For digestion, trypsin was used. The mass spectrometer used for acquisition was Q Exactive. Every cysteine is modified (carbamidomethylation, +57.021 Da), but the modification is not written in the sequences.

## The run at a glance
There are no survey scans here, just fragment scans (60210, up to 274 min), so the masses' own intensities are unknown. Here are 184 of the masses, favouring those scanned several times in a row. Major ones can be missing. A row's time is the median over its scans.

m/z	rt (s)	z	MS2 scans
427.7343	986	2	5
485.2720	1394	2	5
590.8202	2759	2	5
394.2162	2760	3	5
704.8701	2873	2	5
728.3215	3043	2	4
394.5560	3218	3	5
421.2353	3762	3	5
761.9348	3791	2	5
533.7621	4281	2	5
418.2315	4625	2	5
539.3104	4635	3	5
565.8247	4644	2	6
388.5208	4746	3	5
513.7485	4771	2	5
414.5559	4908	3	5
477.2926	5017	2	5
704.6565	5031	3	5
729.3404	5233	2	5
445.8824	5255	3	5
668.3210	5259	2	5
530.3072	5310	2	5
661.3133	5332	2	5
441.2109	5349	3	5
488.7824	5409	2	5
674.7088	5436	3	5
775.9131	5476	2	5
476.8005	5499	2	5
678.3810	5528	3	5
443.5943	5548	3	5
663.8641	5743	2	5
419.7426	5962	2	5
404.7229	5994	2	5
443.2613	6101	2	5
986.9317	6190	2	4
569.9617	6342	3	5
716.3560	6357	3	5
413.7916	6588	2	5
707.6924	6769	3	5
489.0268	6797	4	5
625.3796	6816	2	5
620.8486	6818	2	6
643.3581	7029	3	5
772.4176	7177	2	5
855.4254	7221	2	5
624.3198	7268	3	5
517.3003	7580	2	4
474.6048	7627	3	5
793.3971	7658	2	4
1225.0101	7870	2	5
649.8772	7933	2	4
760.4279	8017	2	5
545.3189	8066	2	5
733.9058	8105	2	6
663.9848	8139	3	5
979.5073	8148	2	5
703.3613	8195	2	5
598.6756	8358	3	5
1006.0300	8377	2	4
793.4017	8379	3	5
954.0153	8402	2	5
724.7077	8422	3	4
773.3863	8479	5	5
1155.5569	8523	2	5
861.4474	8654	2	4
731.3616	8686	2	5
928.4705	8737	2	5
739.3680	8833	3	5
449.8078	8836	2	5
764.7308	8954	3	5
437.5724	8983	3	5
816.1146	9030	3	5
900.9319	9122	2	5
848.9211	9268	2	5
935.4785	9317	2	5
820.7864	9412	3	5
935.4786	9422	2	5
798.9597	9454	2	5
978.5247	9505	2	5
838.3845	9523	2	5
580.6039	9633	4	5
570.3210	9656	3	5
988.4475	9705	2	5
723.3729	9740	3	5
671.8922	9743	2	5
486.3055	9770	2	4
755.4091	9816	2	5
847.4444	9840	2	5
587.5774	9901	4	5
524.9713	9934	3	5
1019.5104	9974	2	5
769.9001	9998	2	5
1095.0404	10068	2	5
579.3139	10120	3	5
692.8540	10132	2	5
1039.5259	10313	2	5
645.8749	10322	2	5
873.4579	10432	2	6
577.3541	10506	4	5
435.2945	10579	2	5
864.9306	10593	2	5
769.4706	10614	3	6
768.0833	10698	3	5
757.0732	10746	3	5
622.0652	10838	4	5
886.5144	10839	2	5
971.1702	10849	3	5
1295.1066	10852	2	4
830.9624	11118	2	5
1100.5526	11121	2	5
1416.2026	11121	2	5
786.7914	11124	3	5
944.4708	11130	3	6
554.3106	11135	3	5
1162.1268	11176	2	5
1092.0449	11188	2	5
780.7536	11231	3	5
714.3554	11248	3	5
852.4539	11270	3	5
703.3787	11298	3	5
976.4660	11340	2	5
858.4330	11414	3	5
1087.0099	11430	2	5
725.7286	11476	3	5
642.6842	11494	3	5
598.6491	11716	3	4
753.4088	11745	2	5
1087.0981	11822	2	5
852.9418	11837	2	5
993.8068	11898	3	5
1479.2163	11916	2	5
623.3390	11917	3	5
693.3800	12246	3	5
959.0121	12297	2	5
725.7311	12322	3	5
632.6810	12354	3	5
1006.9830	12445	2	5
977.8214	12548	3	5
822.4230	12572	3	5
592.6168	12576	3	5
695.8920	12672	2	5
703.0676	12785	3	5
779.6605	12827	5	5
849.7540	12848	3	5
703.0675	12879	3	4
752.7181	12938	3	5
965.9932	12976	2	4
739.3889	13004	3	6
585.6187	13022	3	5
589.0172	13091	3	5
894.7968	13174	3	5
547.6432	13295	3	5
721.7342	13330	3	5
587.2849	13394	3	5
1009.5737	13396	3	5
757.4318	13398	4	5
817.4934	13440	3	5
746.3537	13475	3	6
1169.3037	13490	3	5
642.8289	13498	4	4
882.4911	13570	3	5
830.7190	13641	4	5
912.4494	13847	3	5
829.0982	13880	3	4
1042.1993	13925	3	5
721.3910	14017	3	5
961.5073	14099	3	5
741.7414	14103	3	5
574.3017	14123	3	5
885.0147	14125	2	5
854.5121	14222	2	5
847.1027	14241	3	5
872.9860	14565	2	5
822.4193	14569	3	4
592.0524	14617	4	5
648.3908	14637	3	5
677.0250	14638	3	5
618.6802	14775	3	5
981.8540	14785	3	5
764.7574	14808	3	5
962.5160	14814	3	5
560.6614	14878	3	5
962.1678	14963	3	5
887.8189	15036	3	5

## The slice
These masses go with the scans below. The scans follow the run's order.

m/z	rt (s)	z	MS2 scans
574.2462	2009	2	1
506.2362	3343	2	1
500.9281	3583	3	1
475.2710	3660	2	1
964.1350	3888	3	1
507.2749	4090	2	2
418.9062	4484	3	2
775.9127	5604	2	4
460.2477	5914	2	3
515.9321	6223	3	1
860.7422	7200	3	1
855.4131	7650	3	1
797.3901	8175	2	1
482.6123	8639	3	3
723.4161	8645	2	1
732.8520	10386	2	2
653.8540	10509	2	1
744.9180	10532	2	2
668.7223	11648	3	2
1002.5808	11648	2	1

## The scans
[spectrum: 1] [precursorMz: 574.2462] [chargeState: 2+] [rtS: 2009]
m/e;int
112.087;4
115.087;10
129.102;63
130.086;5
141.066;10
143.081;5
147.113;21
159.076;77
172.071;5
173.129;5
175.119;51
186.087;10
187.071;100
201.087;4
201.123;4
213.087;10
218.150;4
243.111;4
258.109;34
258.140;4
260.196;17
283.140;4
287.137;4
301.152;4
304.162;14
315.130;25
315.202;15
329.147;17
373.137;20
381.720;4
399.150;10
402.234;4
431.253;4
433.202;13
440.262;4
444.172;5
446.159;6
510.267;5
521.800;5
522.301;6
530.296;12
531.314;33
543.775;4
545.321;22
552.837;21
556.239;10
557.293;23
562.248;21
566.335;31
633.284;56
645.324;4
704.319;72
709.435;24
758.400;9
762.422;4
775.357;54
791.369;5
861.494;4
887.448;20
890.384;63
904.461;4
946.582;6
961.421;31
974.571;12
Peak labels: R-17 immonium 112.087, internal AA-28 115.087, internal AA 143.081, a2 159.076, y1 175.119, b2 187.071, internal AE 201.087, b3 258.109, y2-17 287.137, y2 304.162, internal AADA 329.147, b4 373.137, y3 433.202, b5 444.172, y4 562.248, y5 633.284, y6 704.319, y7 775.357, y8 890.384, y9 961.421
Proposed sequence: DAADAAAEEER (very strong)

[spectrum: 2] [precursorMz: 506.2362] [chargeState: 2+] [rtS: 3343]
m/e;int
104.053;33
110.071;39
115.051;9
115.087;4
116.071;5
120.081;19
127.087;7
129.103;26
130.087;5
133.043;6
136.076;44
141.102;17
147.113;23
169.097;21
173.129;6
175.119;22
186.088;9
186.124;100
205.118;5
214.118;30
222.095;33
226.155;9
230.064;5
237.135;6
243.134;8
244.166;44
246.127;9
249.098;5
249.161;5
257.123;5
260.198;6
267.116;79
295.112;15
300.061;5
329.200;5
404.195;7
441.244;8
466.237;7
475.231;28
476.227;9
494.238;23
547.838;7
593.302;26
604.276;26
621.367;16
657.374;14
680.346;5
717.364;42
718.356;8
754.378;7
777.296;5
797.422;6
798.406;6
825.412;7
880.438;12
Peak labels: M immonium 104.053, y1-18 129.103, y1-17 130.087, C(cam) immonium 133.043, Y immonium 136.076, y1 147.113, y2-18 226.155, y2 244.166, a2 267.116, b2 295.112, y3 404.195, y4 475.231, y5 604.276, y6 717.364, y7 880.438
Proposed sequence: MYLEACPK (very strong)

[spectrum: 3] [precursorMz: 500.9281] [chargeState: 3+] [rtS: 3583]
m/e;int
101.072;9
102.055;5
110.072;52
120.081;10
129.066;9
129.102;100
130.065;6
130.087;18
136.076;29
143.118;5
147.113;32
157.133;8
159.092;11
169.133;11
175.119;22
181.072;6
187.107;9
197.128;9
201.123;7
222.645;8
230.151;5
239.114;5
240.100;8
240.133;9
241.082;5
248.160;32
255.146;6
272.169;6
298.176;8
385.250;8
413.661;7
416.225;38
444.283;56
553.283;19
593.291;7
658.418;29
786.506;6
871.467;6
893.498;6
Peak labels: no assignments
Proposed sequence: unassigned

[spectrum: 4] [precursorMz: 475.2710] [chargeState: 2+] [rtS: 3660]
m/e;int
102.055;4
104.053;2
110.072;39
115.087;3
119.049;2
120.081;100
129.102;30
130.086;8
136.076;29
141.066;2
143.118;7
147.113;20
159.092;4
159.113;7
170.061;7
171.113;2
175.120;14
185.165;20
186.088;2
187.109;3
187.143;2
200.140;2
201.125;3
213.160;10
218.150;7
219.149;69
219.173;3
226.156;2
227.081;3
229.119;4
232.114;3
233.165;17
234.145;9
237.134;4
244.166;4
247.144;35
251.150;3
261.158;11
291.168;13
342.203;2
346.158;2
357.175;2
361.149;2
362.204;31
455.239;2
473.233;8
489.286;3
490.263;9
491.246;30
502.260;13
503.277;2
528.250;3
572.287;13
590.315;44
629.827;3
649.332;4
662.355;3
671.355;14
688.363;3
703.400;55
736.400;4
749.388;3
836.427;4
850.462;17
Peak labels: E immonium 102.055, F immonium 120.081, y1-18 129.102, y1-17 130.086, y1 147.113, internal IV-28 185.165, internal VE-28 201.125, internal IV 213.160, a2 219.149, internal VE 229.119, internal FI-28 233.165, y2 234.145, b2 247.144, internal FI 261.158, y3 291.168, internal IVE 342.203, internal VEAG 357.175, y4 362.204, y5-18 473.233, y5 491.246, y6 590.315, y7 703.400, y8 850.462
Proposed sequence: VFIVEAGSK (very strong)

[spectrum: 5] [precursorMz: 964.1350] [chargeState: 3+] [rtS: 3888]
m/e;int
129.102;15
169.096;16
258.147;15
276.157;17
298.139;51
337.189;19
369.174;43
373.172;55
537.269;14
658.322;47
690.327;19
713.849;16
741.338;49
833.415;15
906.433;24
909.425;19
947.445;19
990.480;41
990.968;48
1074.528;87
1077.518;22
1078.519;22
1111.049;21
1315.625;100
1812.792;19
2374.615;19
Peak labels: no assignments
Proposed sequence: no reliable match

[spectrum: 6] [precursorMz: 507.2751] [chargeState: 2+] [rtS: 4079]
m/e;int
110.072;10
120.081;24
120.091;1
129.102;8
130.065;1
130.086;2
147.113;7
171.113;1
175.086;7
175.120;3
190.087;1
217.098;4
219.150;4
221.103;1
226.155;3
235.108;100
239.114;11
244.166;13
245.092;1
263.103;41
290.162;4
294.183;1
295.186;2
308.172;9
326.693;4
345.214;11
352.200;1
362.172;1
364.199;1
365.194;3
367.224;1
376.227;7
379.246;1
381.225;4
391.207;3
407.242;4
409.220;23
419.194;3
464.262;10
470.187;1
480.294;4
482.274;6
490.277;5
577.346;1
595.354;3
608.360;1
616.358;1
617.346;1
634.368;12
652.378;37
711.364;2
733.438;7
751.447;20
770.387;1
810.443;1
Peak labels: H immonium 110.072, F immonium 120.081, y1-18 129.102, y1-17 130.086, y1 147.113, y2-18 226.155, a2 235.108, y2 244.166, b2-18 245.092, b2 263.103, y6^2 326.693, b3 362.172, y3-17 364.199, y7-18^2 367.224, y7^2 376.227, y3 381.225, internal SALH 409.220, y6-18 634.368, y6 652.378, y7-18 733.438, y7 751.447, b7 770.387
Proposed sequence: FDVSALHPK (weak)

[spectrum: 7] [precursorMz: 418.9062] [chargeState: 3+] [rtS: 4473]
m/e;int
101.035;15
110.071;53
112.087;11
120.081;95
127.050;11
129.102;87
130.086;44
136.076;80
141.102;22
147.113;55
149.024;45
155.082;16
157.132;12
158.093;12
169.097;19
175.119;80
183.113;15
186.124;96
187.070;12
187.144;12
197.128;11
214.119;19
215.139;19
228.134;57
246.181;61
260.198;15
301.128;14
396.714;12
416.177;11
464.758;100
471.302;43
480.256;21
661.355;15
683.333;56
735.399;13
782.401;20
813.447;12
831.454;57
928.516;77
Peak labels: y1-18 129.102, y1-17 130.086, y1 147.113, b2 228.134, y2 246.181, internal GKDD 416.177, y9^2 464.758, y6 661.355, y8-18 813.447, y8 831.454, y9 928.516
Proposed sequence: INVPGLGKDDVK (very strong)

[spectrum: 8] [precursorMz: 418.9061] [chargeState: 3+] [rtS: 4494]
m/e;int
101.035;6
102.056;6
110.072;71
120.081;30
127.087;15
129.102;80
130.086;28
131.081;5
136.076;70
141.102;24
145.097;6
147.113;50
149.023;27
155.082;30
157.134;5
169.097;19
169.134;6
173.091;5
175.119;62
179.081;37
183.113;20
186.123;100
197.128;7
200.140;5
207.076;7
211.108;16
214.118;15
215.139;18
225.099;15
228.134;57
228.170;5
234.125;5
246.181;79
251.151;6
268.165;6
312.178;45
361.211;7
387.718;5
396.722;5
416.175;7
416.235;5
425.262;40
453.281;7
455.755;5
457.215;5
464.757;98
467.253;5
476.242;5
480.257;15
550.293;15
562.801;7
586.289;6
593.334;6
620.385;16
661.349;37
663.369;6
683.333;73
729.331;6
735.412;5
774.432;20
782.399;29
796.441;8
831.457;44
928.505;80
Same precursor as scan 7 and at about the same time. Shared peaks include that scan's b2, y1, y2, y6, y8, y9 and y9^2.
Peak labels: y1-18 129.102, y1-17 130.086, y1 147.113, a2 200.140, b2-17 211.108, b2 228.134, y2-18 228.170, y2 246.181, internal PGL 268.165, y3 361.211, y7^2 387.718, internal GKDD 416.175, y8^2 416.235, internal PGLGK 453.281, y9-18^2 455.755, y9^2 464.757, y4 476.242, y11-17^2 562.801, y6 661.349, y7 774.432, y8 831.457, y9 928.505
Proposed sequence: INVPGLGKDDVK (very strong)

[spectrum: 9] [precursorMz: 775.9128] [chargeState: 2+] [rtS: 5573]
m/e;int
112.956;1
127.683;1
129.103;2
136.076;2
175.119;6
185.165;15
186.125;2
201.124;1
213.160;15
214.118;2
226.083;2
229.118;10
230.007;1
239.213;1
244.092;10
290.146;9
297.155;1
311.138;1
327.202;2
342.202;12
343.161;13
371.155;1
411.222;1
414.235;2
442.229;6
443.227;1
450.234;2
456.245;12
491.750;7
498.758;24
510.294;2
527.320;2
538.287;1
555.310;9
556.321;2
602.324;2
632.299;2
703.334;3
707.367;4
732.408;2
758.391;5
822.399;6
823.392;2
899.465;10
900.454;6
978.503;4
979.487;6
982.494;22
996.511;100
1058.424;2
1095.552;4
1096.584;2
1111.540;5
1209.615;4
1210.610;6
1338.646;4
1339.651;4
Peak labels: no assignments
Proposed sequence: unassigned

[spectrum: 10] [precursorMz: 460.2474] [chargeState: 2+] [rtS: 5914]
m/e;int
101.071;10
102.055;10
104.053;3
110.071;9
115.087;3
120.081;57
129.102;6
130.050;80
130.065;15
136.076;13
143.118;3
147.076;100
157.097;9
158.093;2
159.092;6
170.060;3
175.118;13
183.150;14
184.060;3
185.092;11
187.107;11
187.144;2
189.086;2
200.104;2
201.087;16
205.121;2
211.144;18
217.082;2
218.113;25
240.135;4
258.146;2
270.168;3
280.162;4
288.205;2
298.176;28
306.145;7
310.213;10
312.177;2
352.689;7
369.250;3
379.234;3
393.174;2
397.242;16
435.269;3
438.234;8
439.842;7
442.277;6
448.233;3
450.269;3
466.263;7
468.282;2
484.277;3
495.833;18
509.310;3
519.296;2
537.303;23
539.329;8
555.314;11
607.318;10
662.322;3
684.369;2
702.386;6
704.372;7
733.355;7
Peak labels: Q immonium 101.071, F immonium 120.081, y1-17 130.050, y1 147.076, a2 157.097, internal PI-28 183.150, b2 185.092, internal VS 187.107, y2-18 200.104, y2-17 201.087, internal PI 211.144, y2 218.113, internal VSA-18 240.135, internal VSA 258.146, b3-18 280.162, b3 298.176, internal SAF 306.145, internal PIV 310.213, a4 369.250, b4-18 379.234, b4 397.242, b5-18 466.263, internal PIVSA 468.282, b5 484.277, b6-18 537.303, b6 555.314, b7-18 684.369, b7 702.386
Proposed sequence: SPIVSAFAQ (very strong)

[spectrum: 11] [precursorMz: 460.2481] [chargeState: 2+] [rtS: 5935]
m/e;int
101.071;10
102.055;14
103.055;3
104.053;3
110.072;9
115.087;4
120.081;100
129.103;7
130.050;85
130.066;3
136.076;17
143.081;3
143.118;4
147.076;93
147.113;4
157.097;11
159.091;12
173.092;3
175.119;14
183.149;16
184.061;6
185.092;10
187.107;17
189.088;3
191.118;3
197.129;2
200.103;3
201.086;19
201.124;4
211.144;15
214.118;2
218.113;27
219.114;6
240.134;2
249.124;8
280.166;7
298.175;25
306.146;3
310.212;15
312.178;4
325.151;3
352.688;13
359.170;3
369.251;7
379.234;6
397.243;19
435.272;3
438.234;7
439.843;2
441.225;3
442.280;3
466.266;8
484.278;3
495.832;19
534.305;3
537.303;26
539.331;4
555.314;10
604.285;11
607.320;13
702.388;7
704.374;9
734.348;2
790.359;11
The same precursor as scan 10 and at about the same time. Recurring here: that scan's b2, b3, b4, b5, b6, b7, y1 and y2.
Peak labels: Q immonium 101.071, F immonium 120.081, y1-17 130.050, y1 147.076, a2 157.097, internal PI-28 183.149, b2 185.092, internal VS 187.107, internal AF-28 191.118, y2-18 200.103, y2-17 201.086, internal PI 211.144, y2 218.113, internal AF 219.114, b3-18 280.166, b3 298.175, internal SAF 306.146, internal PIV 310.212, a4 369.251, b4-18 379.234, b4 397.243, b5-18 466.266, b5 484.278, b6-18 537.303, b6 555.314, b7 702.388
Proposed sequence: SPIVSAFAQ (very strong)

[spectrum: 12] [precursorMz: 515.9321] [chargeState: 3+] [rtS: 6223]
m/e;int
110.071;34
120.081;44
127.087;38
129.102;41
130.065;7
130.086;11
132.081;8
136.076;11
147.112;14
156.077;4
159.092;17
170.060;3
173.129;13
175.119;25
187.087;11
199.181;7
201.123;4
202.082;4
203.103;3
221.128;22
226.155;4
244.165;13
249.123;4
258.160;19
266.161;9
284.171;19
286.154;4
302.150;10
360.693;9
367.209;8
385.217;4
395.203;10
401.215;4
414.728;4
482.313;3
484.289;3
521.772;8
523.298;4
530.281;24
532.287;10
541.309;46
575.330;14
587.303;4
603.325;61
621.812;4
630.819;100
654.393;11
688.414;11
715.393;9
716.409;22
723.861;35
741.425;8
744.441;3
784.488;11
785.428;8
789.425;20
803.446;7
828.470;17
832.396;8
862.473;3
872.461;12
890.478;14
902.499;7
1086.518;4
Peak labels: Y immonium 136.076, W immonium 159.092, y1 175.119, a2 258.160, b2 286.154, y5^2 360.693, y3 401.215, y8-17^2 521.772, y8^2 530.281, y9^2 587.303, b10^2 621.812, y10^2 630.819, y11^2 723.861, y6-17 832.396
Proposed sequence: VWSNPLEYRPER (very strong)

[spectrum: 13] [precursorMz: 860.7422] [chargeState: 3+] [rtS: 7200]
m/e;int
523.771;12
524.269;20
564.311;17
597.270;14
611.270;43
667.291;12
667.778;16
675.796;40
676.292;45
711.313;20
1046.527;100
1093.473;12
Peak labels: no assignments
Proposed sequence: no peptide assigned

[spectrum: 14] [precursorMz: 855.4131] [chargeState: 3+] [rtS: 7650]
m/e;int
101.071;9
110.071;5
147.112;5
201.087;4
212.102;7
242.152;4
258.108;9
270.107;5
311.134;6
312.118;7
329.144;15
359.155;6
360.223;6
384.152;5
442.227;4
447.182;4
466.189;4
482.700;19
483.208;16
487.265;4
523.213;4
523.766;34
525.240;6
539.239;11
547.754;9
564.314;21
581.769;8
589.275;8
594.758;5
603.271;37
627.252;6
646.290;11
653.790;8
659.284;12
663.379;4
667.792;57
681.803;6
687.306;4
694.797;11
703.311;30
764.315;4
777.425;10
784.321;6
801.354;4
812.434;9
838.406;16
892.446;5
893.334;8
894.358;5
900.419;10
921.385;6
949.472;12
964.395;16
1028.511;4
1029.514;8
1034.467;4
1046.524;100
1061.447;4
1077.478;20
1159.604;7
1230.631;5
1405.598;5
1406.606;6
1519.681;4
Peak labels: Q immonium 101.071, H immonium 110.071, y1 147.112, internal EA 201.087, b2-18 212.102, internal LQ 242.152, internal QE 258.108, internal PGD 270.107, internal QEA-18 311.134, internal QEA 329.144, b3 359.155, y3 360.223, internal PGDN 384.152, internal EALQ 442.227, b7^2 447.182, b8^2 482.700, y10^2 523.766, b9^2 539.239, y5 564.314, b10-17^2 594.758, b10^2 603.271, b5 627.252, b11-17^2 659.284, y6 663.379, b11^2 667.792, b12-17^2 694.797, b12^2 703.311, b6 764.315, y7 777.425, y8 892.446, y9 949.472, b8 964.395, y10-18 1028.511, y10 1046.524, b9 1077.478, y11 1159.604, y12 1230.631, b12 1405.598, b12 isotope 1406.606
Proposed sequence: (carb)-SVEMHHEALQEALPGDNVGFNVK (strong)

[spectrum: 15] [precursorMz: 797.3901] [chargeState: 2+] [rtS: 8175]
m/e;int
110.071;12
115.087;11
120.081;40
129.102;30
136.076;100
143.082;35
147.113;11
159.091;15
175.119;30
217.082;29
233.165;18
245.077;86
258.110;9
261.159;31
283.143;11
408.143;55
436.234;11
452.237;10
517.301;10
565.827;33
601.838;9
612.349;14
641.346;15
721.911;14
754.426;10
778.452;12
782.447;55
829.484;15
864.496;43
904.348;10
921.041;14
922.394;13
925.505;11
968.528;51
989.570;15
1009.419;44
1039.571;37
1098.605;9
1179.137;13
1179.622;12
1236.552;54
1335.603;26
Peak labels: H immonium 110.071, F immonium 120.081, y1-18 129.102, Y immonium 136.076, y1 147.113, W immonium 159.091, a2 217.082, b2 245.077, b3 408.143, internal GLHQ 436.234, y5 612.349, y7 782.447, y8 968.528, y9 1039.571
Proposed sequence: DEYFAWGLHQISK (strong)

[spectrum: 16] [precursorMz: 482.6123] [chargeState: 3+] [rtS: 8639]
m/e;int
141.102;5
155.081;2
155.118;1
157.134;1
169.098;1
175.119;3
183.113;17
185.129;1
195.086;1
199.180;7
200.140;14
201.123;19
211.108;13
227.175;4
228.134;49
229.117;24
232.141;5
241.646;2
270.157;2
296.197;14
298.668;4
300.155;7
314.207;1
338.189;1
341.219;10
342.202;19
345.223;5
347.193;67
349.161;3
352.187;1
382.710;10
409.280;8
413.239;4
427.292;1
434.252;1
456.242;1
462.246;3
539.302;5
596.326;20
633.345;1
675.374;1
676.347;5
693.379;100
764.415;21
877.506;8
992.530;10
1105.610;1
Peak labels: internal AP-28 141.102, internal PG 155.081, internal LA-28 157.134, internal AP 169.098, y1 175.119, internal LA 185.129, internal GH 195.086, internal LL-28 199.180, a2 200.140, internal LD-28 201.123, b2-17 211.108, internal LL 227.175, b2 228.134, internal LD 229.117, y2 232.141, y4^2 241.646, y5^2 270.157, y6^2 298.668, internal DLA 300.155, b3 341.219, internal LLD 342.202, y3 345.223, y7^2 347.193, internal PGGH 349.161, y8^2 382.710, internal LDLA 413.239, internal NLLD 456.242, internal PGGHL 462.246, y5 539.302, y6 596.326, y7-17 676.347, y7 693.379, y8 764.415, y9 877.506, y10 992.530, y11 1105.610
Proposed sequence: LNLLDLAPGGHLGR (very strong)

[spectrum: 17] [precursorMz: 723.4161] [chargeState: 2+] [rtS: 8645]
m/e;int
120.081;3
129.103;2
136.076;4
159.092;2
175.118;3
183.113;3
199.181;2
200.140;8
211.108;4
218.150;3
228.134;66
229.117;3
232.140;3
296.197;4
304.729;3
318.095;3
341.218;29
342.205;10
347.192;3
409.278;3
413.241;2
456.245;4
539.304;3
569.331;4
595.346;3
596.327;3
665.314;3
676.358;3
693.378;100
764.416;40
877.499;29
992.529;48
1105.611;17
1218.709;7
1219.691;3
Same neutral mass as scan 16, at another charge and at about the same time. The peaks in common include that scan's y5, y6, y7, y7^2, y8, y9, y10 and y11.
Peak labels: y1 175.118, a2 200.140, b2-17 211.108, b2 228.134, internal LD 229.117, y2 232.140, b3 341.218, y7^2 347.192, internal LDLA 413.241, internal NLLD 456.245, y5 539.304, b5 569.331, y6 596.327, y7-17 676.358, y7 693.378, y8 764.416, y9 877.499, y10 992.529, y11 1105.611
Proposed sequence: LNLLDLAPGGHLGR (very strong)

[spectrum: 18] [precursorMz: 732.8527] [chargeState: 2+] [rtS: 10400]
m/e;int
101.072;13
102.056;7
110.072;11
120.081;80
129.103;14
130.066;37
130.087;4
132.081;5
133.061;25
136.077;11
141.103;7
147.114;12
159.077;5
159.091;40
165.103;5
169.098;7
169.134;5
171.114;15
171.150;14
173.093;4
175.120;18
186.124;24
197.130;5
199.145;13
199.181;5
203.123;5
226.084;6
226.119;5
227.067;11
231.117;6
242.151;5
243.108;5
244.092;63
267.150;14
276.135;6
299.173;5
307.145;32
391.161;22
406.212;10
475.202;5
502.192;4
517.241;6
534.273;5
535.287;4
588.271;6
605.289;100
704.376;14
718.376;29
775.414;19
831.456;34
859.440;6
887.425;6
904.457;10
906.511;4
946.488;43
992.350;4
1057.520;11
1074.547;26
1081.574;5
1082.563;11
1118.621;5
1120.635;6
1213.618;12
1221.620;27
Peak labels: Q immonium 101.072, F immonium 120.081, internal PA-28 141.103, internal PA 169.098, y1 175.120, b2-18 226.084, b2-17 227.067, b2 244.092, internal QF 276.135, b3 391.161, b4-17 502.192, y5-17 588.271, y5 605.289, y6 718.376, y7 831.456, y8 946.488, y9-17 1057.520, y9 1074.547, y10 1221.620
Proposed sequence: DQFQDLLPAMMR (very strong)

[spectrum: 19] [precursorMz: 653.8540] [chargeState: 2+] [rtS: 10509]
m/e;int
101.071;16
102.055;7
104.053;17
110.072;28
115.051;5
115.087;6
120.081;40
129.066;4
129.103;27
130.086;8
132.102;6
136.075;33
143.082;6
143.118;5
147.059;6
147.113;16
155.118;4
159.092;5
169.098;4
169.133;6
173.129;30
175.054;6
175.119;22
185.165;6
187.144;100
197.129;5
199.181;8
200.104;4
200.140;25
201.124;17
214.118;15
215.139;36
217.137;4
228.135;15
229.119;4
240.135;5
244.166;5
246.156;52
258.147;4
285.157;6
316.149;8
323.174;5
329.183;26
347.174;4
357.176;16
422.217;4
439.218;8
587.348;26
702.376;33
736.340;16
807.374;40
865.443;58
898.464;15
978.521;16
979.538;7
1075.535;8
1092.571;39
Peak labels: Y immonium 136.075, y1 175.119, a2 187.144, b2-18 197.129, internal LN-28 200.140, internal DI-28 201.124, b2 215.139, internal LN 228.135, internal DI 229.119, y2 246.156, b3 329.183, y5 587.348, y6 702.376, y7 865.443, y8 978.521, y9-17 1075.535, y9 1092.571
Proposed sequence: TLNLYDILDAR (very strong)

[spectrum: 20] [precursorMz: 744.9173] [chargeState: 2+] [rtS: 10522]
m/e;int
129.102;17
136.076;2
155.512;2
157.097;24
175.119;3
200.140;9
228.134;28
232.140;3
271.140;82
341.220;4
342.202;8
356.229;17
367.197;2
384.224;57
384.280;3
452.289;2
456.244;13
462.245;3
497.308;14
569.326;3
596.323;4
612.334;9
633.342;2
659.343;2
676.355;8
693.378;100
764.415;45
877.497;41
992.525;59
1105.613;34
Compared with scan 17, the neutral mass is about 43.00 Da heavier. Shared peaks include scan 17's y1, y2, y6, y7, y8, y9, y10 and y11. Shifted by that mass: scan 17's b2 to 271.140, b3 to 384.224, b5 to 612.334.
Peak labels: a1 129.102, b1 157.097, y1 175.119, internal NL-28 200.140, internal NL 228.134, y2 232.140, b2 271.140, internal NLL 341.220, internal LLD 342.202, a3 356.229, b3-17 367.197, b3 384.224, internal NLLD 456.244, internal PGGHL 462.245, b4 497.308, y6 596.323, b5 612.334, y7-17 676.355, y7 693.378, y8 764.415, y9 877.497, y10 992.525, y11 1105.613
Proposed sequence: (carb)-LNLLDLAPGGHLGR (strong)

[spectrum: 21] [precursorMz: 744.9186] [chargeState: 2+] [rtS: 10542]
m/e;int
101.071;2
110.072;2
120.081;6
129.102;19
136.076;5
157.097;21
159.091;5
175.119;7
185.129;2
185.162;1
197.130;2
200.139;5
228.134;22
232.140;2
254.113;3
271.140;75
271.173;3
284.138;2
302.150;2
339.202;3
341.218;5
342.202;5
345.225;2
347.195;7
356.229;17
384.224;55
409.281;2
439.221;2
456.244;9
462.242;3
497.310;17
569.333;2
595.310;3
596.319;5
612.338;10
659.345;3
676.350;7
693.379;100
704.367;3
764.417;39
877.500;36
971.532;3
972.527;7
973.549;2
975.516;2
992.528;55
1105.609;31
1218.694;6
The same precursor as scan 20 and at about the same time. Recurring here: scan 20's b5, y1, y2, y7, y8, y9, y10 and y11.
Peak labels: H immonium 110.072, a1 129.102, b1 157.097, y1 175.119, internal LA 185.129, internal NL-28 200.139, internal NL 228.134, y2 232.140, b2-17 254.113, b2 271.140, internal LAPG 339.202, internal NLL 341.218, internal LLD 342.202, y3 345.225, y7^2 347.195, a3 356.229, b3 384.224, internal NLLD 456.244, b4 497.310, b5-17 595.310, b5 612.338, y7-17 676.350, y7 693.379, y8 764.417, y9 877.500, y10 992.528, y11 1105.609, y12 1218.694
Proposed sequence: (carb)-LNLLDLAPGGHLGR (strong)

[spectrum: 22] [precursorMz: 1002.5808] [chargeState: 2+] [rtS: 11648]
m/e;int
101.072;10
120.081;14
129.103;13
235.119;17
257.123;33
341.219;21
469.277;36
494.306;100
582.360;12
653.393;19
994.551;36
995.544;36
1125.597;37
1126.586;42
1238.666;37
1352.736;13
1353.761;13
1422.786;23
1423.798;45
Peak labels: Q immonium 101.072, y1-18 129.103, internal PH 235.119, internal QQ 257.123, b3 341.219, b4 469.277, y4 494.306, b5 582.360, b6 653.393, y9 994.551, y10 1125.597, y11 1238.666, y13 1422.786
Proposed sequence: IVQQIAILMGCAVLPHLK (strong)

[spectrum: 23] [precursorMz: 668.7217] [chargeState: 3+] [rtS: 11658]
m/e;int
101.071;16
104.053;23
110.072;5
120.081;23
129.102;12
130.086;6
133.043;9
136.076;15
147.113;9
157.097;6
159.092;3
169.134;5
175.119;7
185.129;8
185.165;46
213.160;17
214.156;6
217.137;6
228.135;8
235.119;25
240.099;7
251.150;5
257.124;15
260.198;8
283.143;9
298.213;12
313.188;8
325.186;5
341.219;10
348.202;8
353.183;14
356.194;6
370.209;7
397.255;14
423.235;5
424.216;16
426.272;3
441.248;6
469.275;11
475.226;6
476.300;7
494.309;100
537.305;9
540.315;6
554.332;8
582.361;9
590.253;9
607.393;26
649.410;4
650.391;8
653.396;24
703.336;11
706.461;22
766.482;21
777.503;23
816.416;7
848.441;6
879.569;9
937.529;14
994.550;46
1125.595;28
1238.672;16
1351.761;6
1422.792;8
Same neutral mass as scan 22, at another charge and at about the same time. Shared peaks include scan 22's b4, b5, b6, y4, y9, y10, y11 and y13.
Peak labels: Q immonium 101.071, M immonium 104.053, H immonium 110.072, y1-18 129.102, y1-17 130.086, C(cam) immonium 133.043, y1 147.113, internal IA 185.129, a2 185.165, b2 213.160, internal VQ 228.135, internal PH 235.119, internal HL 251.150, internal QQ 257.124, y2 260.198, internal IAI 298.213, internal QIA 313.188, b3 341.219, internal LPH 348.202, internal VQQ 356.194, internal QQI 370.209, y3 397.255, internal QIAI 426.272, internal QQIA 441.248, b4 469.275, y4-18 476.300, y4 494.309, b5 582.361, y5 607.393, b6 653.396, y6 706.461, b7 766.482, y7 777.503, b8 879.569, y8 937.529, y9 994.550, y10 1125.595, y11 1238.672, y12 1351.761, y13 1422.792
Proposed sequence: IVQQIAILMGCAVLPHLK (very strong)

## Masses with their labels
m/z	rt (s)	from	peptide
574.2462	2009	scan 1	DAADAAAEEER
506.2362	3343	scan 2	MYLEACPK
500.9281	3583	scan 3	unknown
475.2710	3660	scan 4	VFIVEAGSK
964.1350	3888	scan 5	unknown
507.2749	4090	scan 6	FDVSALHPK (uncertain)
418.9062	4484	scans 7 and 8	INVPGLGKDDVK
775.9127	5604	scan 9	unknown
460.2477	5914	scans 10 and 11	SPIVSAFAQ
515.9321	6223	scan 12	VWSNPLEYRPER
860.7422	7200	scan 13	unknown
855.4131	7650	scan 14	(carb)-SVEMHHEALQEALPGDNVGFNVK
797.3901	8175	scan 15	DEYFAWGLHQISK
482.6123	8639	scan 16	LNLLDLAPGGHLGR
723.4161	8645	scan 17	LNLLDLAPGGHLGR
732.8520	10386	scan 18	DQFQDLLPAMMR
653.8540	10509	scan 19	TLNLYDILDAR
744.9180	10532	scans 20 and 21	(carb)-LNLLDLAPGGHLGR
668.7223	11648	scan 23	IVQQIAILMGCAVLPHLK
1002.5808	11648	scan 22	IVQQIAILMGCAVLPHLK